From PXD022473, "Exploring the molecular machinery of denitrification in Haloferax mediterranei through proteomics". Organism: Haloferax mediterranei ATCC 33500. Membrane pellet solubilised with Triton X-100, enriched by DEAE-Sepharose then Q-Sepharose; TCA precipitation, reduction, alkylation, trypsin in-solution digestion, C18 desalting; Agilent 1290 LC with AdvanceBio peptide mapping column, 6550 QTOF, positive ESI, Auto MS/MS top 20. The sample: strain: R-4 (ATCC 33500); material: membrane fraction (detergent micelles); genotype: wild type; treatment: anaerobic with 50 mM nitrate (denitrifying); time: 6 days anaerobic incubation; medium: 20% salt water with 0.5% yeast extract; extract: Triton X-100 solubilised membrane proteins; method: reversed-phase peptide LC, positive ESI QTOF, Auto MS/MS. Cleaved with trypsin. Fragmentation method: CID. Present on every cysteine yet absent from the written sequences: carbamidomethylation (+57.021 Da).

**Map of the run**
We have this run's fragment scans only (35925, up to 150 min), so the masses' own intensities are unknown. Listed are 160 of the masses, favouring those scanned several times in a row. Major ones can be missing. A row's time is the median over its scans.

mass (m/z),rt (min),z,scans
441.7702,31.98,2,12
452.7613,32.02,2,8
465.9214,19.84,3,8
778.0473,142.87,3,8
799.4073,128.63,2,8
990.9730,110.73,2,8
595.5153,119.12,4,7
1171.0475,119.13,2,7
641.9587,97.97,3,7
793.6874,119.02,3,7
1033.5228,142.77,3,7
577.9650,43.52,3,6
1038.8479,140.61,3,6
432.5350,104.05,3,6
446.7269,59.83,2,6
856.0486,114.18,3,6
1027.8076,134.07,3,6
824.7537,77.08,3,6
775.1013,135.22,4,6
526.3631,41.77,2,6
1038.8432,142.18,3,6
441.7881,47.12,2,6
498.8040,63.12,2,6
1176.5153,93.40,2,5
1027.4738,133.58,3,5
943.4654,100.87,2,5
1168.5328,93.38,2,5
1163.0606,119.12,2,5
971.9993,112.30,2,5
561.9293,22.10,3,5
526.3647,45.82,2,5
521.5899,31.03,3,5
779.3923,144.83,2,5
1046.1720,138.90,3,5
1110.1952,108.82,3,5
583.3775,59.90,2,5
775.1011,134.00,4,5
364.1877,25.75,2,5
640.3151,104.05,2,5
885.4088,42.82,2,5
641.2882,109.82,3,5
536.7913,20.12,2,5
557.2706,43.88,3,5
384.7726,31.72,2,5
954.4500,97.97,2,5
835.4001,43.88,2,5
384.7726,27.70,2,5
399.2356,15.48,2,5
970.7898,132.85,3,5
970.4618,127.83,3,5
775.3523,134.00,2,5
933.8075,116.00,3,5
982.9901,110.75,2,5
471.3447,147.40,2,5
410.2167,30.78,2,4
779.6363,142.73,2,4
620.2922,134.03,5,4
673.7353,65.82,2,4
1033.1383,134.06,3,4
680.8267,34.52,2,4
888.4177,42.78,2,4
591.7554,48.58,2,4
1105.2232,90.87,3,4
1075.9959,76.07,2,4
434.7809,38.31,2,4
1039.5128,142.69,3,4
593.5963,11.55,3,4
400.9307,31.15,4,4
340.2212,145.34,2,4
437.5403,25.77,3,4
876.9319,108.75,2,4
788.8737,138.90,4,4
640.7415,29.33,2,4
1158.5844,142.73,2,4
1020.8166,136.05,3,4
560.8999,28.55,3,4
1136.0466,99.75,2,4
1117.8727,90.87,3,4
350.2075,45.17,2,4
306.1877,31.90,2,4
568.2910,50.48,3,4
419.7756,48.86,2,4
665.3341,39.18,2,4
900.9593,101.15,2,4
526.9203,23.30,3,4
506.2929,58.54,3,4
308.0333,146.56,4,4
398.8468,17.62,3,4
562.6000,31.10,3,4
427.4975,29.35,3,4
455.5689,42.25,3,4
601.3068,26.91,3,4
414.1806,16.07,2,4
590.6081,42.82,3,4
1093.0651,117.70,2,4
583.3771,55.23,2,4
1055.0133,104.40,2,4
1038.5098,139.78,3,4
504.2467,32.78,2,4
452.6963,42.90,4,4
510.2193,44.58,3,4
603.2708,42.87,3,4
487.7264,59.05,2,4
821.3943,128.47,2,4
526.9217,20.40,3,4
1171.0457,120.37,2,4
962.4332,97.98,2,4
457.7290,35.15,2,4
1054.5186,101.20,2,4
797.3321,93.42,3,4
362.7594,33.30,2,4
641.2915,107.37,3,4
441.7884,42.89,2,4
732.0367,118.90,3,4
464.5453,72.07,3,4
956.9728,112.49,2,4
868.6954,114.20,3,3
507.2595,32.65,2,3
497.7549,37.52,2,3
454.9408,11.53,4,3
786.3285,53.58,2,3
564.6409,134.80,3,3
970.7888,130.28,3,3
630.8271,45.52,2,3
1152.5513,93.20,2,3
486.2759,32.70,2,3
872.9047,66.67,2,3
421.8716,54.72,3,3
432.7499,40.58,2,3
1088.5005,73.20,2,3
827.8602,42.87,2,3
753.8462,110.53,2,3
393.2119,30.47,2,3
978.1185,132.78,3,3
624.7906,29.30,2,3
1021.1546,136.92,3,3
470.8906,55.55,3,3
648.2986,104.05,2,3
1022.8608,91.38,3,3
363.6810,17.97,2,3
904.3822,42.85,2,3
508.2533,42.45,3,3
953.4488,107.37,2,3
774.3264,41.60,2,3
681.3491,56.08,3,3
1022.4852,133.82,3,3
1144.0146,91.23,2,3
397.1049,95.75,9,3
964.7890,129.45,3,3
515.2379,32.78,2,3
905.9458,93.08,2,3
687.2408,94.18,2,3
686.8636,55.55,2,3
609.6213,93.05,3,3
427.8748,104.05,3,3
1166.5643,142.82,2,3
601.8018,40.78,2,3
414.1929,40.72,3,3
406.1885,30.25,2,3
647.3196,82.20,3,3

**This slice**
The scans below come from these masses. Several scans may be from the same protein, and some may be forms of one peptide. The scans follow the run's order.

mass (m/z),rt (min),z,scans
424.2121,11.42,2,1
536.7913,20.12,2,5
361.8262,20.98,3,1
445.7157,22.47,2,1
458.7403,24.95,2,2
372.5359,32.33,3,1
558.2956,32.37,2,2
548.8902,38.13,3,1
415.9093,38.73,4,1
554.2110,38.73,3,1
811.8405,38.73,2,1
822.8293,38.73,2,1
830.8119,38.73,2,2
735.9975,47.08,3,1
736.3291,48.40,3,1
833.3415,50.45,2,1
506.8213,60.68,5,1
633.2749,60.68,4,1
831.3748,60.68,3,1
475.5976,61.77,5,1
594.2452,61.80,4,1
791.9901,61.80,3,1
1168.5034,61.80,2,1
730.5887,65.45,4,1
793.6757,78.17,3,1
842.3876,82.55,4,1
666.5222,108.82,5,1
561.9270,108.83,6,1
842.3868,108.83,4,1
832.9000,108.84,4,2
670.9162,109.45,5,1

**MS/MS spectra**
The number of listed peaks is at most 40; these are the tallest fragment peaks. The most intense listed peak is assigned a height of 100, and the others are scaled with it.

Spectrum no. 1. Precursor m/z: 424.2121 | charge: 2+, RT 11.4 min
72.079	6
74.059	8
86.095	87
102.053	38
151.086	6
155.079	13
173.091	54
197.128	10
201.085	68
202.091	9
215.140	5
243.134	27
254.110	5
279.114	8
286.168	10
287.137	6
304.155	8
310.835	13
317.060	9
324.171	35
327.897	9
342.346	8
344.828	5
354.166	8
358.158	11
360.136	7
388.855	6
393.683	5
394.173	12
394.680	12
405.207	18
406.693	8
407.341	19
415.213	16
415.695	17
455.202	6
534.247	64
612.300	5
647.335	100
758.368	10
Possible sequences:
1) AEIETER (prob. 85%)
2) another sequence or form (prob. 15%)
Protein: ATP synthase subunit H (atpH, I3R1C5)
Peak identities:
72.079	6	?
74.059	8	immonium T
86.095	87	immonium L/I
102.053	38	immonium E
151.086	6	?
155.079	13	?
173.091	54	a2
197.128	10	?
201.085	68	b2
202.091	9	?
215.140	5	?
243.134	27	int. EI
254.110	5	?
279.114	8	?
286.168	10	?
287.137	6	y2-NH3
304.155	8	y2
310.835	13	?
317.060	9	?
324.171	35	y5++
327.897	9	?
342.346	8	?
344.828	5	?
354.166	8	?
358.158	11	?
360.136	7	int. ETE
388.855	6	?
393.683	5	?
394.173	12	?
394.680	12	?
405.207	18	y3
406.693	8	?
407.341	19	?
415.213	16	?
415.695	17	parent-NH3++
455.202	6	?
534.247	64	y4
612.300	5	?
647.335	100	y5
758.368	10	y6-H2O

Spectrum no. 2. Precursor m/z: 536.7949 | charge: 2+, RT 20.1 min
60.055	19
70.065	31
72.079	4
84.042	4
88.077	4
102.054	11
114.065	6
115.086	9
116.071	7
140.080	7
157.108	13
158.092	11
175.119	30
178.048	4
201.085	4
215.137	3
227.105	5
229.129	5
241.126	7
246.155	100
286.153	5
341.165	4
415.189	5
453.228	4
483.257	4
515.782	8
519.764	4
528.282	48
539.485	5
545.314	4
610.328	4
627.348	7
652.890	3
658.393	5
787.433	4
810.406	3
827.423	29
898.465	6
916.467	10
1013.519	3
Possible sequences:
1) REELVAEAR (prob. 99%)
Protein: ATP synthase subunit H (atpH, I3R1C5)
Peak identities:
60.055	19	?
70.065	31	?
72.079	4	immonium V
84.042	4	?
88.077	4	?
102.054	11	immonium E
114.065	6	?
115.086	9	?
116.071	7	?
140.080	7	?
157.108	13	y1-H2O
158.092	11	y1-NH3
175.119	30	y1
178.048	4	?
201.085	4	?
215.137	3	?
227.105	5	?
229.129	5	y2-NH3
241.126	7	?
246.155	100	y2
286.153	5	b2
341.165	4	?
415.189	5	b3
453.228	4	?
483.257	4	?
515.782	8	?
519.764	4	?
528.282	48	b4
539.485	5	?
545.314	4	y5
610.328	4	b5-NH3
627.348	7	b5
652.890	3	?
658.393	5	y6
787.433	4	y7
810.406	3	b7-NH3
827.423	29	b7
898.465	6	b8
916.467	10	y8
1013.519	3	?

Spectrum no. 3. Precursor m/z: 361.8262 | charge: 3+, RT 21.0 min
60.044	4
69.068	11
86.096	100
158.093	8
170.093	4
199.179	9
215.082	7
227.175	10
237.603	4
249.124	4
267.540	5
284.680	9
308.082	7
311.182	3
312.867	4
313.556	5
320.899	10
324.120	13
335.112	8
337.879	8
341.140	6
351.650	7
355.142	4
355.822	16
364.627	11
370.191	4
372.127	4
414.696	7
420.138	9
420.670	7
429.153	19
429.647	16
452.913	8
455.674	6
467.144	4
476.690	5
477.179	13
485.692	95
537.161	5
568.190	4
Possible sequences: unknown

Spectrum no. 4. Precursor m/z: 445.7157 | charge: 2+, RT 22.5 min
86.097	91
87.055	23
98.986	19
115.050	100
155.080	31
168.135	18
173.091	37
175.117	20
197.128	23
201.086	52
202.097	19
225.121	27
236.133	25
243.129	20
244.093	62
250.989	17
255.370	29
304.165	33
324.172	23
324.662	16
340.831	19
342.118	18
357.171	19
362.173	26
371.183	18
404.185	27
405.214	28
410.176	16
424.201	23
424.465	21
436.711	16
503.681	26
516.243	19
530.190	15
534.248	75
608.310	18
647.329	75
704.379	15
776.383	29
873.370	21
Relative to scan 1, this peptide measures about 43.01 Da heavier. The peaks in common include that scan's y3, y4, y5 and y5++. Moved by the same mass: scan 1's b2 to 244.093.
Possible sequences:
1) (+43.01)-AEIETER (prob. 90%)
Protein: ATP synthase subunit H (atpH, I3R1C5)
Peak identities:
86.097	91	immonium L/I
87.055	23	a1
98.986	19	?
115.050	100	b1
155.080	31	?
168.135	18	?
173.091	37	?
175.117	20	y1
197.128	23	?
201.086	52	?
202.097	19	?
225.121	27	?
236.133	25	?
243.129	20	?
244.093	62	b2
250.989	17	?
255.370	29	?
304.165	33	y2
324.172	23	y5++
324.662	16	?
340.831	19	?
342.118	18	?
357.171	19	b3
362.173	26	?
371.183	18	?
404.185	27	?
405.214	28	y3
410.176	16	?
424.201	23	?
424.465	21	?
436.711	16	parent-H2O++
503.681	26	?
516.243	19	y4-H2O
530.190	15	?
534.248	75	y4
608.310	18	?
647.329	75	y5
704.379	15	?
776.383	29	y6
873.370	21	?

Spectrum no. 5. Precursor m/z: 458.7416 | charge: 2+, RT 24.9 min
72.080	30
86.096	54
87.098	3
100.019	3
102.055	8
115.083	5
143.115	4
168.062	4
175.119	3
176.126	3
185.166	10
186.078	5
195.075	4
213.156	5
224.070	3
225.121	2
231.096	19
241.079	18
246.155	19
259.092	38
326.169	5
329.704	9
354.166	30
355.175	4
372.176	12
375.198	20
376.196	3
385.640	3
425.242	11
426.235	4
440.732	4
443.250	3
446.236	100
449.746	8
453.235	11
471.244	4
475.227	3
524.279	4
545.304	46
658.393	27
Relative to scan 2, this peptide measures about 156.11 Da lighter. The peaks in common include scan 2's y1, y2, y5 and y6. Moved by the same mass: that scan's b4 to 372.176 (b3 here), b5 to 471.244 (b4 here).
Possible sequences:
1) EELVAEAR (prob. 99%)
Protein: ATP synthase subunit H (atpH, I3R1C5)
Peak identities:
72.080	30	immonium V
86.096	54	immonium L/I
87.098	3	?
100.019	3	?
102.055	8	a1
115.083	5	?
143.115	4	?
168.062	4	?
175.119	3	y1
176.126	3	?
185.166	10	?
186.078	5	?
195.075	4	?
213.156	5	?
224.070	3	?
225.121	2	?
231.096	19	a2
241.079	18	b2-H2O
246.155	19	y2
259.092	38	b2
326.169	5	?
329.704	9	?
354.166	30	b3-H2O
355.175	4	?
372.176	12	b3
375.198	20	y3
376.196	3	?
385.640	3	?
425.242	11	?
426.235	4	?
440.732	4	?
443.250	3	a4
446.236	100	y4
449.746	8	?
453.235	11	b4-H2O
471.244	4	b4
475.227	3	?
524.279	4	?
545.304	46	y5
658.393	27	y6

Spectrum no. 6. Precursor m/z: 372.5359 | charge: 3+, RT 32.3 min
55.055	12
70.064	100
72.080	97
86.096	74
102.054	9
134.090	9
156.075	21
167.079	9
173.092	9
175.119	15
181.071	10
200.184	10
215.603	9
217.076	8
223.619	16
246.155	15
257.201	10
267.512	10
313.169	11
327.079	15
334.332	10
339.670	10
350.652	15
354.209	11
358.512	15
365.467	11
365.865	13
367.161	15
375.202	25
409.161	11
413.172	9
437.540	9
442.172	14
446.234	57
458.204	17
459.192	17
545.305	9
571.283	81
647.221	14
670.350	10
Compared with scan 2, this peptide measures about 43.01 Da heavier. Recurring here: scan 2's y1, y2 and y5. Moved by the same mass: scan 2's b3 to 458.204, b4 to 571.283, b5 to 670.350.
Possible sequences:
1) (+43.01)-REELVAEAR (prob. 65%)
2) another sequence or form (prob. 35%)
Protein: ATP synthase subunit H (atpH, I3R1C5), if the peptide is right
Peak identities:
55.055	12	?
70.064	100	?
72.080	97	immonium V
86.096	74	immonium L/I
102.054	9	immonium E
134.090	9	?
156.075	21	b2-H2O++
167.079	9	?
173.092	9	?
175.119	15	y1
181.071	10	?
200.184	10	?
215.603	9	?
217.076	8	?
223.619	16	y4++
246.155	15	y2
257.201	10	?
267.512	10	?
313.169	11	?
327.079	15	?
334.332	10	?
339.670	10	?
350.652	15	?
354.209	11	?
358.512	15	?
365.467	11	?
365.865	13	?
367.161	15	?
375.202	25	y3
409.161	11	?
413.172	9	?
437.540	9	?
442.172	14	?
446.234	57	y4
458.204	17	b3
459.192	17	?
545.305	9	y5
571.283	81	b4
647.221	14	?
670.350	10	b5

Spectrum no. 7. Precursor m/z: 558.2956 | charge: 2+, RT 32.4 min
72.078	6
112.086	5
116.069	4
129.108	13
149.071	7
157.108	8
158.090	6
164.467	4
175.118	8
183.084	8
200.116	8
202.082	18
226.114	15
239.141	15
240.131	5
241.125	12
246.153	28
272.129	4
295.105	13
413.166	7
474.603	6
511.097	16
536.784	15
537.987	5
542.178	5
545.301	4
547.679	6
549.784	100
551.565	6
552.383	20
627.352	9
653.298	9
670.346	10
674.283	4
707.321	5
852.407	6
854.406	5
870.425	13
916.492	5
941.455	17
Compared with scan 2, this peptide measures about 43.00 Da heavier. Recurring here: that scan's y1, y2 and y5. Moved by the same mass: scan 2's b5 to 670.346, b7 to 870.425, b8 to 941.455.
Possible sequences:
1) (+43.01)-REELVAEAR (prob. 60%)
2) another sequence or form (prob. 40%)
Protein: ATP synthase subunit H (atpH, I3R1C5), if the peptide is right
Peak identities:
72.078	6	immonium V
112.086	5	immonium R-NH3
116.069	4	?
129.108	13	?
149.071	7	?
157.108	8	y1-H2O
158.090	6	y1-NH3
164.467	4	?
175.118	8	y1
183.084	8	?
200.116	8	b1
202.082	18	?
226.114	15	?
239.141	15	?
240.131	5	?
241.125	12	?
246.153	28	y2
272.129	4	?
295.105	13	?
413.166	7	?
474.603	6	?
511.097	16	?
536.784	15	?
537.987	5	?
542.178	5	?
545.301	4	y5
547.679	6	?
549.784	100	parent-NH3++
551.565	6	?
552.383	20	?
627.352	9	?
653.298	9	?
670.346	10	b5
674.283	4	?
707.321	5	?
852.407	6	b7-H2O
854.406	5	?
870.425	13	b7
916.492	5	?
941.455	17	b8

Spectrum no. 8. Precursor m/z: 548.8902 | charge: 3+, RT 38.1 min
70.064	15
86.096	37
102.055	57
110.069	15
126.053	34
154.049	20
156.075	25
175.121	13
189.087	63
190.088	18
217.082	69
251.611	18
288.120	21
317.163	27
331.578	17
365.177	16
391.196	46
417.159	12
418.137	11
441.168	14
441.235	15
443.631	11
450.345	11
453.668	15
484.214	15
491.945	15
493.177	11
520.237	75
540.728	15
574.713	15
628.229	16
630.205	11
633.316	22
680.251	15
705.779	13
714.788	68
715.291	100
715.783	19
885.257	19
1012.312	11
Possible sequences:
1) SEAEEEADELESER + a sodium ion in place of a proton (+21.982 Da) (site open) (prob. 90%)
Protein: ATP synthase subunit H (atpH, I3R1C5)
Peak identities:
70.064	15	?
86.096	37	immonium L/I
102.055	57	immonium E
110.069	15	?
126.053	34	?
154.049	20	?
156.075	25	?
175.121	13	y1
189.087	63	a2
190.088	18	a2 iso1
217.082	69	b2
251.611	18	?
288.120	21	b3
317.163	27	y5++
331.578	17	?
365.177	16	?
391.196	46	y3
417.159	12	b4
418.137	11	?
441.168	14	?
441.235	15	?
443.631	11	?
450.345	11	?
453.668	15	?
484.214	15	?
491.945	15	?
493.177	11	?
520.237	75	y4
540.728	15	?
574.713	15	?
628.229	16	?
630.205	11	?
633.316	22	y5
680.251	15	?
705.779	13	y12-H2O++
714.788	68	y12++
715.291	100	y12++ iso1
715.783	19	?
885.257	19	?
1012.312	11	?

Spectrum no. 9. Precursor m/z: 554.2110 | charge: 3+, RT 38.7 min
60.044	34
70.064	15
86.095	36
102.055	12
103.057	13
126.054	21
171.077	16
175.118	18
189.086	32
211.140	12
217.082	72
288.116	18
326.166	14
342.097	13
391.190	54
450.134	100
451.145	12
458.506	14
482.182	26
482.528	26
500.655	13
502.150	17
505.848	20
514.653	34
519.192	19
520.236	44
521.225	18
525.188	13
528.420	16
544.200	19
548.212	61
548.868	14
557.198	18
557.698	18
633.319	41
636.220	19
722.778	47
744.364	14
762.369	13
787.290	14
Against scan 8, this peptide measures about 15.96 Da heavier. Shared peaks include scan 8's b2, b3, y1, y3, y4 and y5. Shifted by that mass, divided by the ion's charge: scan 8's y12++ to 722.778.
Possible sequences:
1) SEAEEEADELESER plus a calcium ion in place of two protons (+37.947 Da), site not determined (prob. 90%)
Protein: ATP synthase subunit H (atpH, I3R1C5)
Peak identities:
60.044	34	a1
70.064	15	?
86.095	36	immonium L/I
102.055	12	immonium E
103.057	13	?
126.054	21	?
171.077	16	?
175.118	18	y1
189.086	32	a2
211.140	12	?
217.082	72	b2
288.116	18	b3
326.166	14	?
342.097	13	?
391.190	54	y3
450.134	100	?
451.145	12	?
458.506	14	y11+++
482.182	26	y12+++
482.528	26	?
500.655	13	?
502.150	17	?
505.848	20	?
514.653	34	?
519.192	19	?
520.236	44	y4
521.225	18	?
525.188	13	?
528.420	16	?
544.200	19	?
548.212	61	parent-H2O+++
548.868	14	?
557.198	18	?
557.698	18	?
633.319	41	y5
636.220	19	?
722.778	47	y12++
744.364	14	y6-H2O
762.369	13	y6
787.290	14	y13++

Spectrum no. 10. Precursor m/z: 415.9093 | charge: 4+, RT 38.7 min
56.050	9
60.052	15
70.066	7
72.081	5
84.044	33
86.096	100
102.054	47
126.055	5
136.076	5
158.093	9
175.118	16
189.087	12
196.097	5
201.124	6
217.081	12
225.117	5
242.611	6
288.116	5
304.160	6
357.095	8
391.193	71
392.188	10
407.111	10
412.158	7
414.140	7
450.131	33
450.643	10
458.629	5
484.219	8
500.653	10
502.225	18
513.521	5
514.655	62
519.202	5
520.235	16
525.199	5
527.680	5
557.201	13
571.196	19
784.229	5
Same neutral mass as scan 9, at another charge and at about the same time. A modification may sit on another residue here, which would move the fragments between the two sites. Shared peaks include scan 9's b2, b3, y1, y3 and y4.
Possible sequences:
1) SEAEEEADELESER and a calcium ion in place of two protons (+37.947 Da), position not fixed by the fragments (prob. 90%)
Protein: ATP synthase subunit H (atpH, I3R1C5)
Peak identities:
56.050	9	?
60.052	15	?
70.066	7	?
72.081	5	?
84.044	33	immonium E-H2O
86.096	100	immonium L/I
102.054	47	immonium E
126.055	5	?
136.076	5	?
158.093	9	y1-NH3
175.118	16	y1
189.087	12	a2
196.097	5	y3++
201.124	6	?
217.081	12	b2
225.117	5	?
242.611	6	?
288.116	5	b3
304.160	6	y2
357.095	8	?
391.193	71	y3
392.188	10	?
407.111	10	?
412.158	7	?
414.140	7	?
450.131	33	?
450.643	10	?
458.629	5	?
484.219	8	?
500.653	10	?
502.225	18	y4-H2O
513.521	5	?
514.655	62	?
519.202	5	?
520.235	16	y4
525.199	5	?
527.680	5	?
557.201	13	?
571.196	19	?
784.229	5	b7

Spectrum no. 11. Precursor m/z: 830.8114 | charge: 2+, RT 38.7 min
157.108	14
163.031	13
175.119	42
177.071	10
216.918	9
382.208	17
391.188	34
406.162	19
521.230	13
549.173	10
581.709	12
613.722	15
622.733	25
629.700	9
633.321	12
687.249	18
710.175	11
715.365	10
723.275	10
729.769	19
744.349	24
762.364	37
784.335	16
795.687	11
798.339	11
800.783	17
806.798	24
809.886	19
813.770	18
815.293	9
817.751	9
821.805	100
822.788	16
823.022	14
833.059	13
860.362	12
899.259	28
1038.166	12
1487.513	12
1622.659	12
Possible sequences: none found

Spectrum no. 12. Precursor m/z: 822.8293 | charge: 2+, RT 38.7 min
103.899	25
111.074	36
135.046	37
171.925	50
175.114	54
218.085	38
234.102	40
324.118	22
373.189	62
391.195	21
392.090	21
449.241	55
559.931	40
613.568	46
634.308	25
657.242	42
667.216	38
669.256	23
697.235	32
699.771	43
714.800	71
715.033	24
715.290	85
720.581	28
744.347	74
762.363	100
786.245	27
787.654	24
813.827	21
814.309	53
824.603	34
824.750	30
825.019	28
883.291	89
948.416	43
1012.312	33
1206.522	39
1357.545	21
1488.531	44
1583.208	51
Possible sequences:
1) SEAEEEADELESER with a sodium ion in place of a proton (+21.982 Da) (unlocalised) (prob. 40%)
2) another sequence or form (prob. 60%)
Protein: ATP synthase subunit H (atpH, I3R1C5), if the peptide is right
Peak identities:
103.899	25	?
111.074	36	?
135.046	37	?
171.925	50	?
175.114	54	?
218.085	38	?
234.102	40	?
324.118	22	?
373.189	62	y3-H2O
391.195	21	y3
392.090	21	?
449.241	55	?
559.931	40	?
613.568	46	?
634.308	25	?
657.242	42	?
667.216	38	?
669.256	23	?
697.235	32	b6
699.771	43	?
714.800	71	y12++
715.033	24	?
715.290	85	?
720.581	28	?
744.347	74	y6-H2O
762.363	100	y6
786.245	27	?
787.654	24	?
813.827	21	parent-H2O++
814.309	53	parent-NH3++
824.603	34	?
824.750	30	?
825.019	28	?
883.291	89	b8
948.416	43	y8
1012.312	33	?
1206.522	39	y10
1357.545	21	y11
1488.531	44	?
1583.208	51	?

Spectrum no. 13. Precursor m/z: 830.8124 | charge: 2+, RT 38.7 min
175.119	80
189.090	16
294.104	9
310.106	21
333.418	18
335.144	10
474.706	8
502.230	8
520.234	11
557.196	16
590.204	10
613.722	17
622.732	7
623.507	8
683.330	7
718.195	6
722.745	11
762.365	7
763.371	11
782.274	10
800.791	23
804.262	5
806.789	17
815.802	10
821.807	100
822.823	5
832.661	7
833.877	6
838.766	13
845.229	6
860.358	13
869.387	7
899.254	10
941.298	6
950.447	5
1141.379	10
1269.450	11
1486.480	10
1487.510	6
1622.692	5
Possible sequences: no peptide assigned

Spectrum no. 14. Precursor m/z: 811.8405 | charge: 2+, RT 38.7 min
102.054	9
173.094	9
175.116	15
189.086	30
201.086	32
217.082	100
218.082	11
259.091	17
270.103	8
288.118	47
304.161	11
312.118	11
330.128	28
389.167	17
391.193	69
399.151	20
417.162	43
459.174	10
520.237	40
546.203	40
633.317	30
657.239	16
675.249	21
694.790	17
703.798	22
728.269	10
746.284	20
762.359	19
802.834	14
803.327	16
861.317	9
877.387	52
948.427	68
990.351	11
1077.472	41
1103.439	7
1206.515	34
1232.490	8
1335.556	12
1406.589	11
Relative to scan 8, the neutral mass is about 21.98 Da lighter. Recurring here: that scan's b2, b3, b4, y1, y3, y4 and y5. Shifted by that mass, divided by the ion's charge: that scan's y12++ to 703.798.
Possible sequences:
1) SEAEEEADELESER (prob. 99%)
Protein: ATP synthase subunit H (atpH, I3R1C5)
Peak identities:
102.054	9	immonium E
173.094	9	?
175.116	15	y1
189.086	30	a2
201.086	32	int. EA
217.082	100	b2
218.082	11	?
259.091	17	int. EE
270.103	8	b3-H2O
288.118	47	b3
304.161	11	y2
312.118	11	int. EAE-H2O
330.128	28	int. EAE
389.167	17	a4
391.193	69	y3
399.151	20	b4-H2O
417.162	43	b4
459.174	10	int. EAEE
520.237	40	y4
546.203	40	b5
633.317	30	y5
657.239	16	b6-H2O
675.249	21	b6
694.790	17	y12-H2O++
703.798	22	y12++
728.269	10	b7-H2O
746.284	20	b7
762.359	19	y6
802.834	14	parent-H2O++
803.327	16	parent-NH3++
861.317	9	b8
877.387	52	y7
948.427	68	y8
990.351	11	b9
1077.472	41	y9
1103.439	7	b10
1206.515	34	y10
1232.490	8	b11
1335.556	12	y11
1406.589	11	y12

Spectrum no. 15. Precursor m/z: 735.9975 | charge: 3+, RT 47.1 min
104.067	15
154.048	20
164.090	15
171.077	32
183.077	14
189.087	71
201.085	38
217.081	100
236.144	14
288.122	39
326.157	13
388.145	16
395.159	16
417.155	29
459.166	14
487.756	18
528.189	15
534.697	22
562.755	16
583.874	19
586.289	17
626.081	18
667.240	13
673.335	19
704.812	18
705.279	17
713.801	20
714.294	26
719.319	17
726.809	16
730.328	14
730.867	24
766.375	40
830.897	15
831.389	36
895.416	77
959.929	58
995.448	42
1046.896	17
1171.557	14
Against scan 14, this peptide measures about 583.30 Da heavier. Recurring here: scan 14's b2, b3 and b4. Shifted by that mass, divided by the ion's charge: scan 14's y12++ to 995.448 (y17++ here).
Possible sequences:
1) SEAEEEADELESERLQEGR (prob. 90%)
Protein: ATP synthase subunit H (atpH, I3R1C5)
Peak identities:
104.067	15	?
154.048	20	?
164.090	15	?
171.077	32	?
183.077	14	?
189.087	71	a2
201.085	38	?
217.081	100	b2
236.144	14	?
288.122	39	b3
326.157	13	?
388.145	16	?
395.159	16	?
417.155	29	b4
459.166	14	?
487.756	18	y8++
528.189	15	b5-H2O
534.697	22	?
562.755	16	?
583.874	19	?
586.289	17	?
626.081	18	?
667.240	13	?
673.335	19	y11++
704.812	18	?
705.279	17	?
713.801	20	?
714.294	26	?
719.319	17	?
726.809	16	?
730.328	14	parent-NH3+++
730.867	24	y12++
766.375	40	y13++
830.897	15	y14++
831.389	36	?
895.416	77	y15++
959.929	58	y16++
995.448	42	y17++
1046.896	17	?
1171.557	14	?

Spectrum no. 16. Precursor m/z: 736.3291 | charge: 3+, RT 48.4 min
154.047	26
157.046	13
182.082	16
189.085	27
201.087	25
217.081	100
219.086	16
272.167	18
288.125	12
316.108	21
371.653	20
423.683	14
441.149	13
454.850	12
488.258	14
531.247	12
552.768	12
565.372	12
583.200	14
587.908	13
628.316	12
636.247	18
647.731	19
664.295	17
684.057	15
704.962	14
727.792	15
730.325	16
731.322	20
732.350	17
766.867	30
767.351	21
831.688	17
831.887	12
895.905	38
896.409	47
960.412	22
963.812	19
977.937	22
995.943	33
Compared with scan 15, this peptide measures about 0.99 Da heavier. Recurring here: scan 15's b2. Moved by the same mass, divided by the ion's charge: that scan's y13++ to 766.867, y15++ to 895.905, y16++ to 960.412, y17++ to 995.943.
Possible sequences:
1) SEAEEEADELESERLQ(+0.98)EGR (prob. 80%)
2) another sequence or form (prob. 20%)
Protein: ATP synthase subunit H (atpH, I3R1C5), if the peptide is right
Peak identities:
154.047	26	?
157.046	13	?
182.082	16	?
189.085	27	a2
201.087	25	?
217.081	100	b2
219.086	16	?
272.167	18	?
288.125	12	?
316.108	21	?
371.653	20	?
423.683	14	?
441.149	13	?
454.850	12	?
488.258	14	?
531.247	12	?
552.768	12	y9++
565.372	12	?
583.200	14	?
587.908	13	?
628.316	12	?
636.247	18	?
647.731	19	?
664.295	17	y17+++
684.057	15	?
704.962	14	?
727.792	15	?
730.325	16	parent-H2O+++
731.322	20	?
732.350	17	?
766.867	30	y13++
767.351	21	?
831.688	17	?
831.887	12	?
895.905	38	y15++
896.409	47	y15++ iso1
960.412	22	y16++
963.812	19	?
977.937	22	?
995.943	33	y17++

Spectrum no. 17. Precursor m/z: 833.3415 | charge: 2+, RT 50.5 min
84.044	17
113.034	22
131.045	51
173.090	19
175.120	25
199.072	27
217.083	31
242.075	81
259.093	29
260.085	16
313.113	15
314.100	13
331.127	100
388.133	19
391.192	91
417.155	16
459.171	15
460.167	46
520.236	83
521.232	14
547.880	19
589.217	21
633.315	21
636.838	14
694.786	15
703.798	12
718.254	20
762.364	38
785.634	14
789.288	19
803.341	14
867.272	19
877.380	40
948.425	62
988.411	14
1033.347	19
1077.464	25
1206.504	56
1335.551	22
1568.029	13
Relative to scan 14, the neutral mass is about 43.00 Da heavier. The peaks in common include scan 14's y5, y6, y7, y8, y9, y10, y11 and y12++. Shifted by that mass: scan 14's b2 to 260.085, b3 to 331.127, b4 to 460.167, b5 to 589.217, b6 to 718.254.
Possible sequences:
1) (+43.01)-SEAEEEADELESER (prob. 90%)
Protein: ATP synthase subunit H (atpH, I3R1C5)
Peak identities:
84.044	17	immonium E-H2O
113.034	22	?
131.045	51	b1
173.090	19	?
175.120	25	y1
199.072	27	int. ES-H2O
217.083	31	int. ES
242.075	81	b2-H2O
259.093	29	int. EE
260.085	16	b2
313.113	15	b3-H2O
314.100	13	?
331.127	100	b3
388.133	19	int. EEE
391.192	91	y3
417.155	16	?
459.171	15	int. EAEE
460.167	46	b4
520.236	83	y4
521.232	14	?
547.880	19	?
589.217	21	b5
633.315	21	y5
636.838	14	?
694.786	15	y12-H2O++
703.798	12	y12++
718.254	20	b6
762.364	38	y6
785.634	14	?
789.288	19	b7
803.341	14	?
867.272	19	?
877.380	40	y7
948.425	62	y8
988.411	14	?
1033.347	19	b9
1077.464	25	y9
1206.504	56	y10
1335.551	22	y11
1568.029	13	?

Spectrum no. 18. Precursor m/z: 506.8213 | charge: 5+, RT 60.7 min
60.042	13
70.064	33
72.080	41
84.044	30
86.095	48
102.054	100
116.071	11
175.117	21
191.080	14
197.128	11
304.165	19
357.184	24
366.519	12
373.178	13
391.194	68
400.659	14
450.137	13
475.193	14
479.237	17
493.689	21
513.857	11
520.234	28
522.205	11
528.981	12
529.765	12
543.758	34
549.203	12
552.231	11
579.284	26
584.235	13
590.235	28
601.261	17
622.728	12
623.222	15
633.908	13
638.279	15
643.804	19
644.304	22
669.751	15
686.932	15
Relative to scan 14, this peptide measures about 907.40 Da heavier. Recurring here: that scan's y1, y2, y3 and y4.
Possible sequences:
1) READEIRSEAEEEADELESER + a potassium ion in place of a proton (+37.956 Da) (site open) (prob. 90%)
Protein: ATP synthase subunit H (atpH, I3R1C5)
Peak identities:
60.042	13	?
70.064	33	?
72.080	41	?
84.044	30	immonium E-H2O
86.095	48	immonium L/I
102.054	100	immonium E
116.071	11	?
175.117	21	y1
191.080	14	?
197.128	11	?
304.165	19	y2
357.184	24	b3
366.519	12	?
373.178	13	y3-H2O
391.194	68	y3
400.659	14	y6++
450.137	13	?
475.193	14	?
479.237	17	b8++
493.689	21	y8++
513.857	11	?
520.234	28	y4
522.205	11	?
528.981	12	?
529.765	12	?
543.758	34	b9++
549.203	12	y9-H2O++
552.231	11	?
579.284	26	b10++
584.235	13	b5-NH3
590.235	28	?
601.261	17	b5
622.728	12	y10++
623.222	15	?
633.908	13	?
638.279	15	?
643.804	19	b11++
644.304	22	b11++ iso1
669.751	15	?
686.932	15	?

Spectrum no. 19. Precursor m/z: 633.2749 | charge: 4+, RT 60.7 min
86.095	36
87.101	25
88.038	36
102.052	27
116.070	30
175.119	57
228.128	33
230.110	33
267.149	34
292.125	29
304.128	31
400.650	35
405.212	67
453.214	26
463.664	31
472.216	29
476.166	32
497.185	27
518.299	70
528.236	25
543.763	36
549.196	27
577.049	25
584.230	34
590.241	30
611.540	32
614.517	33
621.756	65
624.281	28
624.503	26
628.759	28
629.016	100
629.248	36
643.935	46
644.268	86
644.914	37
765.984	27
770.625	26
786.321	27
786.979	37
Possible sequences:
1) READEIRSEAEEEADELESER plus a potassium ion in place of a proton (+37.956 Da), site not determined (prob. 25%)
2) another sequence or form (prob. 75%)
Protein: ATP synthase subunit H (atpH, I3R1C5), if the peptide is right
Peak identities:
86.095	36	immonium L/I
87.101	25	?
88.038	36	immonium D
102.052	27	?
116.070	30	?
175.119	57	y1
228.128	33	?
230.110	33	?
267.149	34	?
292.125	29	b5-H2O++
304.128	31	?
400.650	35	?
405.212	67	?
453.214	26	?
463.664	31	?
472.216	29	b4
476.166	32	?
497.185	27	?
518.299	70	?
528.236	25	?
543.763	36	b9++
549.196	27	?
577.049	25	?
584.230	34	b5-NH3
590.241	30	?
611.540	32	?
614.517	33	?
621.756	65	?
624.281	28	?
624.503	26	?
628.759	28	parent-H2O++++
629.016	100	parent-NH3++++
629.248	36	?
643.935	46	y16+++
644.268	86	y16+++ iso1
644.914	37	?
765.984	27	?
770.625	26	?
786.321	27	?
786.979	37	?

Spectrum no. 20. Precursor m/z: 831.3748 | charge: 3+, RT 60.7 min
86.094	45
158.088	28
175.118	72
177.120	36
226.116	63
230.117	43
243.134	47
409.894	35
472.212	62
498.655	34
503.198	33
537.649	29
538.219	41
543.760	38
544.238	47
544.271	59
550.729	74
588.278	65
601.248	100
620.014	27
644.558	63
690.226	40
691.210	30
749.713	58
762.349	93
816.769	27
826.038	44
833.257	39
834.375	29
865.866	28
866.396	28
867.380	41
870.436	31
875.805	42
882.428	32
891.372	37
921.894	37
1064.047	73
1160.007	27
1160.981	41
Relative to scan 18, this peptide measures about 37.97 Da lighter. The peaks in common include scan 18's b5, b9++ and y1.
Possible sequences:
1) READEIRSEAEEEADELESER (prob. 90%)
Protein: ATP synthase subunit H (atpH, I3R1C5)
Peak identities:
86.094	45	immonium L/I
158.088	28	?
175.118	72	y1
177.120	36	?
226.116	63	?
230.117	43	?
243.134	47	?
409.894	35	?
472.212	62	b4
498.655	34	?
503.198	33	y4-NH3
537.649	29	?
538.219	41	?
543.760	38	b9++
544.238	47	?
544.271	59	?
550.729	74	?
588.278	65	?
601.248	100	b5
620.014	27	?
644.558	63	?
690.226	40	?
691.210	30	?
749.713	58	?
762.349	93	y6
816.769	27	?
826.038	44	?
833.257	39	?
834.375	29	?
865.866	28	b15++
866.396	28	?
867.380	41	?
870.436	31	b7
875.805	42	?
882.428	32	?
891.372	37	?
921.894	37	b16-NH3++
1064.047	73	?
1160.007	27	y20-NH3++
1160.981	41	?

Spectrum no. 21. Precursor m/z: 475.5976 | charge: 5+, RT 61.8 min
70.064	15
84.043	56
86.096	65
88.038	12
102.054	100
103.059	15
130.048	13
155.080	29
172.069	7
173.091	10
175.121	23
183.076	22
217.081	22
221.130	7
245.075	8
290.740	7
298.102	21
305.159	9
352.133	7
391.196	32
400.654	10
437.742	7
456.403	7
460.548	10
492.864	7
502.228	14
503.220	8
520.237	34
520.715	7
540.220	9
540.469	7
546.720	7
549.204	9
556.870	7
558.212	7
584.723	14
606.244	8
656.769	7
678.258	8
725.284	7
Possible sequences:
1) EADEIRSEAEEEADELESER with a calcium ion in place of two protons (+37.947 Da) (unlocalised) (prob. 40%)
2) another sequence or form (prob. 60%)
Protein: ATP synthase subunit H (atpH, I3R1C5), if the peptide is right
Peak identities:
70.064	15	?
84.043	56	immonium E-H2O
86.096	65	immonium L/I
88.038	12	immonium D
102.054	100	a1
103.059	15	a1 iso1
130.048	13	?
155.080	29	?
172.069	7	?
173.091	10	a2
175.121	23	y1
183.076	22	b2-H2O
217.081	22	int. SE
221.130	7	?
245.075	8	int. DE
290.740	7	?
298.102	21	b3-H2O
305.159	9	?
352.133	7	?
391.196	32	y3
400.654	10	y6++
437.742	7	?
456.403	7	?
460.548	10	?
492.864	7	?
502.228	14	y4-H2O
503.220	8	?
520.237	34	y4
520.715	7	?
540.220	9	b5-H2O
540.469	7	?
546.720	7	?
549.204	9	y9-H2O++
556.870	7	?
558.212	7	y9++
584.723	14	?
606.244	8	y15+++
656.769	7	?
678.258	8	y11-H2O++
725.284	7	y18+++

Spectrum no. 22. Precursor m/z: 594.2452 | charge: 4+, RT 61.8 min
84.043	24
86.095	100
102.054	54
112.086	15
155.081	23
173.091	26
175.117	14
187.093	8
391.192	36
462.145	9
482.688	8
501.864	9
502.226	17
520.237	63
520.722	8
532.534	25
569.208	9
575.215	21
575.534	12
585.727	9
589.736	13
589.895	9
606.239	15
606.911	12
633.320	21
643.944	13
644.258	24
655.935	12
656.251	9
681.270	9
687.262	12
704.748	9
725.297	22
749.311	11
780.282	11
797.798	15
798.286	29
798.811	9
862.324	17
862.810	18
Possible sequences:
1) EADEIRSEAEEEADELESER + a potassium ion in place of a proton (+37.956 Da) (site open) (prob. 40%)
2) another sequence or form (prob. 60%)
Protein: ATP synthase subunit H (atpH, I3R1C5), if the peptide is right
Peak identities:
84.043	24	immonium E-H2O
86.095	100	immonium L/I
102.054	54	a1
112.086	15	immonium R-NH3
155.081	23	?
173.091	26	a2
175.117	14	y1
187.093	8	y3-H2O++
391.192	36	y3
462.145	9	?
482.688	8	?
501.864	9	?
502.226	17	y4-H2O
520.237	63	y4
520.722	8	?
532.534	25	?
569.208	9	?
575.215	21	?
575.534	12	?
585.727	9	?
589.736	13	parent-H2O++++
589.895	9	?
606.239	15	y15+++
606.911	12	?
633.320	21	y5
643.944	13	y16+++
644.258	24	?
655.935	12	?
656.251	9	?
681.270	9	?
687.262	12	y11++
704.748	9	?
725.297	22	y18+++
749.311	11	?
780.282	11	?
797.798	15	b14-H2O++
798.286	29	b14-NH3++
798.811	9	?
862.324	17	b15-H2O++
862.810	18	b15-NH3++

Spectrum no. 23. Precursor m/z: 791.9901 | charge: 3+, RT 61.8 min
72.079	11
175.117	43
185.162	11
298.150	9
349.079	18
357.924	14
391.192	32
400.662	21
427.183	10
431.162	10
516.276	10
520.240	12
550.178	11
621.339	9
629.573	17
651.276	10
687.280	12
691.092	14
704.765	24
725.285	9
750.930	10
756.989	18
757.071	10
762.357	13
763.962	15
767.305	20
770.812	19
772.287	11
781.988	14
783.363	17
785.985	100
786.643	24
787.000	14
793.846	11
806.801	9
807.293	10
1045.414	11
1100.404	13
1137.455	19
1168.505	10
Possible sequences:
1) EADEIRSEAEEEADELESER plus a calcium ion in place of two protons (+37.947 Da), site not determined (prob. 30%)
2) another sequence or form (prob. 70%)
Protein: ATP synthase subunit H (atpH, I3R1C5), if the peptide is right
Peak identities:
72.079	11	?
175.117	43	y1
185.162	11	?
298.150	9	?
349.079	18	?
357.924	14	?
391.192	32	y3
400.662	21	?
427.183	10	?
431.162	10	?
516.276	10	?
520.240	12	y4
550.178	11	?
621.339	9	?
629.573	17	?
651.276	10	?
687.280	12	?
691.092	14	?
704.765	24	b12-H2O++
725.285	9	y18+++
750.930	10	?
756.989	18	?
757.071	10	?
762.357	13	y6
763.962	15	?
767.305	20	?
770.812	19	?
772.287	11	?
781.988	14	?
783.363	17	b7-H2O
785.985	100	parent-H2O+++
786.643	24	?
787.000	14	?
793.846	11	?
806.801	9	b14++
807.293	10	?
1045.414	11	?
1100.404	13	b19++
1137.455	19	?
1168.505	10	?

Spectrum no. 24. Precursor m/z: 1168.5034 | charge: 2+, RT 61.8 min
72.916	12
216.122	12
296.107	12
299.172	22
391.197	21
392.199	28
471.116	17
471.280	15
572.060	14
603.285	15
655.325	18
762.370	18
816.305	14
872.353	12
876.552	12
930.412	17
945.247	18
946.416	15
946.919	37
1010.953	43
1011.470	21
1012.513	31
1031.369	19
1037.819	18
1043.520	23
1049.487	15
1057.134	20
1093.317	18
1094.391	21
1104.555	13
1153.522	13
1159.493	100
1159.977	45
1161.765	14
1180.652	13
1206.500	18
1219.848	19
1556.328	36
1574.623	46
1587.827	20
Against scan 14, the neutral mass is about 713.33 Da heavier. The peaks in common include that scan's y3, y6 and y10. Moved by the same mass: that scan's b2 to 930.412 (b8 here), b8 to 1574.623 (b14 here).
Possible sequences:
1) EADEIRSEAEEEADELESER (prob. 90%)
Protein: ATP synthase subunit H (atpH, I3R1C5)
Peak identities:
72.916	12	?
216.122	12	?
296.107	12	?
299.172	22	?
391.197	21	y3
392.199	28	?
471.116	17	?
471.280	15	?
572.060	14	?
603.285	15	?
655.325	18	?
762.370	18	y6
816.305	14	?
872.353	12	?
876.552	12	?
930.412	17	b8
945.247	18	?
946.416	15	y16++
946.919	37	?
1010.953	43	y17++
1011.470	21	?
1012.513	31	?
1031.369	19	?
1037.819	18	?
1043.520	23	?
1049.487	15	?
1057.134	20	?
1093.317	18	?
1094.391	21	?
1104.555	13	?
1153.522	13	?
1159.493	100	parent-H2O++
1159.977	45	parent-NH3++
1161.765	14	?
1180.652	13	?
1206.500	18	y10
1219.848	19	?
1556.328	36	?
1574.623	46	b14
1587.827	20	?

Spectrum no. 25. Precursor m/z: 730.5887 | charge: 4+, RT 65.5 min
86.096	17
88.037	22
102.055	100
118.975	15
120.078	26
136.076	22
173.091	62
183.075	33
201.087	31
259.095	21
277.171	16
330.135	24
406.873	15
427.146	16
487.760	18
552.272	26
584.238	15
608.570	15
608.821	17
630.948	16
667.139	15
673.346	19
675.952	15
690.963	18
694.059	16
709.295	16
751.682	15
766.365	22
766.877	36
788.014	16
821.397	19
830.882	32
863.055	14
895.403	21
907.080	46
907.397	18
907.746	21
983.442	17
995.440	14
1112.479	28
Relative to scan 15, the neutral mass is about 713.36 Da heavier. The peaks in common include that scan's y8++, y11++, y13++, y14++, y15++ and y17++.
Possible sequences:
1) EADEIRSEAEEEADELESERLQEGR (prob. 90%)
Protein: ATP synthase subunit H (atpH, I3R1C5)
Peak identities:
86.096	17	immonium L/I
88.037	22	immonium D
102.055	100	a1
118.975	15	?
120.078	26	?
136.076	22	?
173.091	62	a2
183.075	33	b2-H2O
201.087	31	b2
259.095	21	?
277.171	16	?
330.135	24	?
406.873	15	?
427.146	16	b4-H2O
487.760	18	y8++
552.272	26	y9++
584.238	15	?
608.570	15	?
608.821	17	y10++
630.948	16	?
667.139	15	?
673.346	19	y11++
675.952	15	?
690.963	18	?
694.059	16	?
709.295	16	?
751.682	15	?
766.365	22	y13++
766.877	36	?
788.014	16	?
821.397	19	?
830.882	32	y14++
863.055	14	?
895.403	21	y15++
907.080	46	y23+++
907.397	18	?
907.746	21	?
983.442	17	b9-H2O
995.440	14	y17++
1112.479	28	b10-H2O

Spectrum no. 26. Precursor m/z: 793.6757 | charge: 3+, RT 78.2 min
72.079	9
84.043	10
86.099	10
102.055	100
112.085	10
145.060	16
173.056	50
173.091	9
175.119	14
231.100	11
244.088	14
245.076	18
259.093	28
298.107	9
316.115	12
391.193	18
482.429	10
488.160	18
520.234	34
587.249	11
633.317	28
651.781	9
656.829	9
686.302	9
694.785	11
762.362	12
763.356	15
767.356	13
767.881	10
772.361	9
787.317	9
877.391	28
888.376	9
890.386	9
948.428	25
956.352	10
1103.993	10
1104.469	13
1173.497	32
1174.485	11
Relative to scan 17, this peptide measures about 713.34 Da heavier. Recurring here: scan 17's y1, y3, y4, y5, y6, y7 and y8. Shifted by that mass: scan 17's b4 to 1173.497 (b10 here).
Possible sequences:
1) (+43.01)-EADEIRSEAEEEADELESER (prob. 85%)
2) another sequence or form (prob. 15%)
Protein: ATP synthase subunit H (atpH, I3R1C5)
Peak identities:
72.079	9	?
84.043	10	immonium E-H2O
86.099	10	immonium L/I
102.055	100	immonium E
112.085	10	immonium R-NH3
145.060	16	a1
173.056	50	b1
173.091	9	?
175.119	14	y1
231.100	11	?
244.088	14	b2
245.076	18	int. DE
259.093	28	int. EE
298.107	9	?
316.115	12	int. ADE
391.193	18	y3
482.429	10	?
488.160	18	b4
520.234	34	y4
587.249	11	b10++
633.317	28	y5
651.781	9	b11++
656.829	9	?
686.302	9	?
694.785	11	y12-H2O++
762.362	12	y6
763.356	15	?
767.356	13	?
767.881	10	?
772.361	9	?
787.317	9	?
877.391	28	y7
888.376	9	?
890.386	9	?
948.428	25	y8
956.352	10	?
1103.993	10	y19++
1104.469	13	?
1173.497	32	b10
1174.485	11	?

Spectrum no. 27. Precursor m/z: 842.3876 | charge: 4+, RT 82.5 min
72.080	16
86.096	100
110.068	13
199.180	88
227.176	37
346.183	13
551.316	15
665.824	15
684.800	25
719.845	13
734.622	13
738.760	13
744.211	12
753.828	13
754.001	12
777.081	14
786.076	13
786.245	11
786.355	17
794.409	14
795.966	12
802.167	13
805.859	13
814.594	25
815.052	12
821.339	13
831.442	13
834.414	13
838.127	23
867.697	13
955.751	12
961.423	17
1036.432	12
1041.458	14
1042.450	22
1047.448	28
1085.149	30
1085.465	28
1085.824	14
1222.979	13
Possible sequences: none found

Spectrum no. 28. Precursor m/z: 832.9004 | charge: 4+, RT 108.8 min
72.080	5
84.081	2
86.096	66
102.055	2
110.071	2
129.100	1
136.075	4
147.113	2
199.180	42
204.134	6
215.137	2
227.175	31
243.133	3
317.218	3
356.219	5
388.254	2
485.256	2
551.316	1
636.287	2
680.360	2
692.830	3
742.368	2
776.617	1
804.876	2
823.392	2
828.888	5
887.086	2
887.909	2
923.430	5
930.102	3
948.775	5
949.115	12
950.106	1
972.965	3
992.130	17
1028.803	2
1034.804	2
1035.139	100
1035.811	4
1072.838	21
Possible sequences:
1) ILEEGEEARDELVAEAEDHIDDAVEYAIGK (prob. 90%)
Protein: ATP synthase subunit H (atpH, I3R1C5)
Peak identities:
72.080	5	immonium V
84.081	2	immonium K-NH3
86.096	66	immonium L/I
102.055	2	immonium E
110.071	2	immonium H
129.100	1	?
136.075	4	immonium Y
147.113	2	y1
199.180	42	a2
204.134	6	y2
215.137	2	int. LE-CO
227.175	31	b2
243.133	3	int. LE
317.218	3	y3
356.219	5	b3
388.254	2	y4
485.256	2	b4
551.316	1	y5
636.287	2	b11++
680.360	2	y6
692.830	3	b12++
742.368	2	b13++
776.617	1	?
804.876	2	?
823.392	2	y15++
828.888	5	?
887.086	2	?
887.909	2	y16++
923.430	5	y17++
930.102	3	?
948.775	5	y26+++
949.115	12	y26+++ iso1
950.106	1	?
972.965	3	y18++
992.130	17	?
1028.803	2	?
1034.804	2	y28+++
1035.139	100	?
1035.811	4	?
1072.838	21	?

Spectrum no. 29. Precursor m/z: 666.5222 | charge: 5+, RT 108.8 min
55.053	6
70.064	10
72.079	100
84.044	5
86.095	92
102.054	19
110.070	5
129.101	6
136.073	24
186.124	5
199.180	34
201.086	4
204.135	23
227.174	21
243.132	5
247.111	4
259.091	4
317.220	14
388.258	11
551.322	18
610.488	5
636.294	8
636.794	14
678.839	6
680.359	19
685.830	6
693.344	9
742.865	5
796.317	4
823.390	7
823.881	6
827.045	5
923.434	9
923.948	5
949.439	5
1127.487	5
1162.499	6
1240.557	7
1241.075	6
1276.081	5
The same neutral mass as scan 28, at another charge and at about the same time. The peaks in common include that scan's b11++, y2, y3, y4, y5, y6, y15++ and y17++.
Possible sequences:
1) ILEEGEEARDELVAEAEDHIDDAVEYAIGK (prob. 90%)
Protein: ATP synthase subunit H (atpH, I3R1C5)
Peak identities:
55.053	6	?
70.064	10	?
72.079	100	immonium V
84.044	5	immonium E-H2O
86.095	92	immonium L/I
102.054	19	immonium E
110.070	5	immonium H
129.101	6	y1-H2O
136.073	24	immonium Y
186.124	5	y2-H2O
199.180	34	a2
201.086	4	int. EA
204.135	23	y2
227.174	21	b2
243.132	5	?
247.111	4	?
259.091	4	?
317.220	14	y3
388.258	11	y4
551.322	18	y5
610.488	5	?
636.294	8	b11++
636.794	14	?
678.839	6	?
680.359	19	y6
685.830	6	?
693.344	9	?
742.865	5	?
796.317	4	?
823.390	7	y15++
823.881	6	?
827.045	5	b22+++
923.434	9	y17++
923.948	5	?
949.439	5	?
1127.487	5	?
1162.499	6	?
1240.557	7	?
1241.075	6	?
1276.081	5	?

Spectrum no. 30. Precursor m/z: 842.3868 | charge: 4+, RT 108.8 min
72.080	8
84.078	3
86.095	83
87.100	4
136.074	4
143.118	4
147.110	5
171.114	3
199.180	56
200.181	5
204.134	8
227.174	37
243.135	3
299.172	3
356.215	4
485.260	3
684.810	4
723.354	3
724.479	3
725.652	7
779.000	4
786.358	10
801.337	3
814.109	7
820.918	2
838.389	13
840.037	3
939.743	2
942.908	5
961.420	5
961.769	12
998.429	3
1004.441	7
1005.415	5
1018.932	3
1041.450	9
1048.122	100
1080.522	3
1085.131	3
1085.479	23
Possible sequences:
1) ILEEGEEARDELVAEAEDHIDDAVEYAIGK, carrying a calcium ion in place of two protons (+37.947 Da) at an undetermined site (prob. 40%)
2) another sequence or form (prob. 60%)
Protein: ATP synthase subunit H (atpH, I3R1C5), if the peptide is right
Peak identities:
72.080	8	immonium V
84.078	3	?
86.095	83	immonium L/I
87.100	4	immonium L/I iso1
136.074	4	immonium Y
143.118	4	int. VA-CO
147.110	5	?
171.114	3	int. VA
199.180	56	a2
200.181	5	a2 iso1
204.134	8	y2
227.174	37	b2
243.135	3	int. LE
299.172	3	?
356.215	4	b3
485.260	3	b4
684.810	4	?
723.354	3	y13++
724.479	3	?
725.652	7	?
779.000	4	?
786.358	10	?
801.337	3	b21+++
814.109	7	y29++++
820.918	2	?
838.389	13	?
840.037	3	?
939.743	2	?
942.908	5	?
961.420	5	b17++
961.769	12	?
998.429	3	?
1004.441	7	y27+++
1005.415	5	?
1018.932	3	b18++
1041.450	9	?
1048.122	100	?
1080.522	3	y10
1085.131	3	?
1085.479	23	?

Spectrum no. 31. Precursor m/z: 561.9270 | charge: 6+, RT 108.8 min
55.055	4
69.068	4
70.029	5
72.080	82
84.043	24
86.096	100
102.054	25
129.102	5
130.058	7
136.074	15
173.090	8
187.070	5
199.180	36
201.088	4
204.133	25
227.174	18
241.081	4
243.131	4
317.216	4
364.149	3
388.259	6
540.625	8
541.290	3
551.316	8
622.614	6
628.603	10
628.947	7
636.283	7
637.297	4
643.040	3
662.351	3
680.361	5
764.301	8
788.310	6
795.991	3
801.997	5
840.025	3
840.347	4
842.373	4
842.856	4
Possible sequences:
1) ILEEGEEARDELVAEAEDHIDDAVEYAIGK, carrying a calcium ion in place of two protons (+37.947 Da) at an undetermined site (prob. 40%)
2) another sequence or form (prob. 60%)
Protein: ATP synthase subunit H (atpH, I3R1C5), if the peptide is right
Peak identities:
55.055	4	?
69.068	4	?
70.029	5	?
72.080	82	immonium V
84.043	24	immonium E-H2O
86.096	100	immonium L/I
102.054	25	immonium E
129.102	5	y1-H2O
130.058	7	?
136.074	15	immonium Y
173.090	8	int. EA-CO
187.070	5	int. EG
199.180	36	a2
201.088	4	int. EA
204.133	25	y2
227.174	18	b2
241.081	4	?
243.131	4	int. LE
317.216	4	y3
364.149	3	int. EYA
388.259	6	y4
540.625	8	?
541.290	3	?
551.316	8	y5
622.614	6	?
628.603	10	y17+++
628.947	7	?
636.283	7	b11++
637.297	4	?
643.040	3	?
662.351	3	y6-H2O
680.361	5	y6
764.301	8	?
788.310	6	?
795.991	3	?
801.997	5	?
840.025	3	?
840.347	4	?
842.373	4	y15++
842.856	4	?

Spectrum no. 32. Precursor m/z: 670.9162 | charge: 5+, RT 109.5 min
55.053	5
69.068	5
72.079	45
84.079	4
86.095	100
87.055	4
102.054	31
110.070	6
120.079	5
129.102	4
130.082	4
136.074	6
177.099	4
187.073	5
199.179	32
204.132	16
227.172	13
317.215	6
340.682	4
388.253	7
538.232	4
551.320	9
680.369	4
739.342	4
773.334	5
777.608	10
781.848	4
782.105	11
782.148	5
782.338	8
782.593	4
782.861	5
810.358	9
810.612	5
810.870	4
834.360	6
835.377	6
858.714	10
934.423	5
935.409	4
Possible sequences:
1) ILEEGEEARDELVAEAEDHIDDAVEYAIGK and a sodium ion in place of a proton (+21.982 Da), position not fixed by the fragments (prob. 40%)
2) another sequence or form (prob. 60%)
Protein: ATP synthase subunit H (atpH, I3R1C5), if the peptide is right
Peak identities:
55.053	5	?
69.068	5	?
72.079	45	immonium V
84.079	4	immonium K-NH3
86.095	100	immonium L/I
87.055	4	?
102.054	31	immonium E
110.070	6	immonium H
120.079	5	?
129.102	4	y1-H2O
130.082	4	?
136.074	6	immonium Y
177.099	4	?
187.073	5	?
199.179	32	a2
204.132	16	y2
227.172	13	b2
317.215	6	y3
340.682	4	y6++
388.253	7	y4
538.232	4	?
551.320	9	y5
680.369	4	y6
739.342	4	?
773.334	5	?
777.608	10	?
781.848	4	?
782.105	11	?
782.148	5	?
782.338	8	b7-H2O
782.593	4	?
782.861	5	?
810.358	9	?
810.612	5	?
810.870	4	?
834.360	6	b22+++
835.377	6	?
858.714	10	?
934.423	5	y17++
935.409	4	?

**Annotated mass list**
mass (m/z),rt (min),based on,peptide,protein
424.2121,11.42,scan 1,AEIETER,atpH
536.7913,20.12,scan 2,REELVAEAR,atpH
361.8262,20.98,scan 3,unknown,-
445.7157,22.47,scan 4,(+43.01)-AEIETER,atpH
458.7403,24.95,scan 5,EELVAEAR,atpH
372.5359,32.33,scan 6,(+43.01)-REELVAEAR (uncertain),"atpH, if the peptide is right"
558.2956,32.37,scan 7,(+43.01)-REELVAEAR (uncertain),"atpH, if the peptide is right"
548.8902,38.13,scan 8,SEAEEEADELESER with a sodium ion in place of a proton (+21.982 Da) (unlocalised),atpH
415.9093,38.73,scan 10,SEAEEEADELESER with a calcium ion in place of two protons (+37.947 Da); the site is not settled,atpH
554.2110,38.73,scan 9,SEAEEEADELESER with a calcium ion in place of two protons (+37.947 Da) (unlocalised),atpH
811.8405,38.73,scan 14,SEAEEEADELESER,atpH
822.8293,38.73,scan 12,"SEAEEEADELESER plus a sodium ion in place of a proton (+21.982 Da), site not determined (only a guess)","atpH, if the peptide is right"
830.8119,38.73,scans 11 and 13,unknown,-
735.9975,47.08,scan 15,SEAEEEADELESERLQEGR,atpH
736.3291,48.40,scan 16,SEAEEEADELESERLQ(+0.98)EGR (uncertain),"atpH, if the peptide is right"
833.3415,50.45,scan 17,(+43.01)-SEAEEEADELESER,atpH
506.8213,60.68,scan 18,"READEIRSEAEEEADELESER, carrying a potassium ion in place of a proton (+37.956 Da) at an undetermined site",atpH
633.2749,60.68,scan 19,READEIRSEAEEEADELESER + a potassium ion in place of a proton (+37.956 Da) (site open) (only a guess),"atpH, if the peptide is right"
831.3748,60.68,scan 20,READEIRSEAEEEADELESER,atpH
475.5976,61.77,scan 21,"EADEIRSEAEEEADELESER, carrying a calcium ion in place of two protons (+37.947 Da) at an undetermined site (only a guess)","atpH, if the peptide is right"
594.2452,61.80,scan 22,"EADEIRSEAEEEADELESER plus a potassium ion in place of a proton (+37.956 Da), site not determined (only a guess)","atpH, if the peptide is right"
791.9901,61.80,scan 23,"EADEIRSEAEEEADELESER and a calcium ion in place of two protons (+37.947 Da), position not fixed by the fragments (only a guess)","atpH, if the peptide is right"
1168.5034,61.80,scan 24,EADEIRSEAEEEADELESER,atpH
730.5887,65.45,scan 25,EADEIRSEAEEEADELESERLQEGR,atpH
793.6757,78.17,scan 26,(+43.01)-EADEIRSEAEEEADELESER,atpH
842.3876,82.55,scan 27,unknown,-
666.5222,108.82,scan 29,ILEEGEEARDELVAEAEDHIDDAVEYAIGK,atpH
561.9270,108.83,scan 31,"ILEEGEEARDELVAEAEDHIDDAVEYAIGK, carrying a calcium ion in place of two protons (+37.947 Da) at an undetermined site (only a guess)","atpH, if the peptide is right"
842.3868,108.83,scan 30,"ILEEGEEARDELVAEAEDHIDDAVEYAIGK, carrying a calcium ion in place of two protons (+37.947 Da) at an undetermined site (only a guess)","atpH, if the peptide is right"
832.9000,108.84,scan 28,ILEEGEEARDELVAEAEDHIDDAVEYAIGK,atpH
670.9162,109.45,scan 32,"ILEEGEEARDELVAEAEDHIDDAVEYAIGK, carrying a sodium ion in place of a proton (+21.982 Da) at an undetermined site (only a guess)","atpH, if the peptide is right"

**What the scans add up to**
- Scans 1, 2, 4, 5, 8, 9, 10, 14, 15, 17, 18, 20, 24, 25, 26, 28 and 29: 9 peptides of ATP synthase subunit H (atpH, I3R1C5). These scans cover residues 28-69 and 72-101 of its 110 residues. Scans 6, 7, 12, 16, 19, 21, 22, 23, 30, 31 and 32 may belong here too.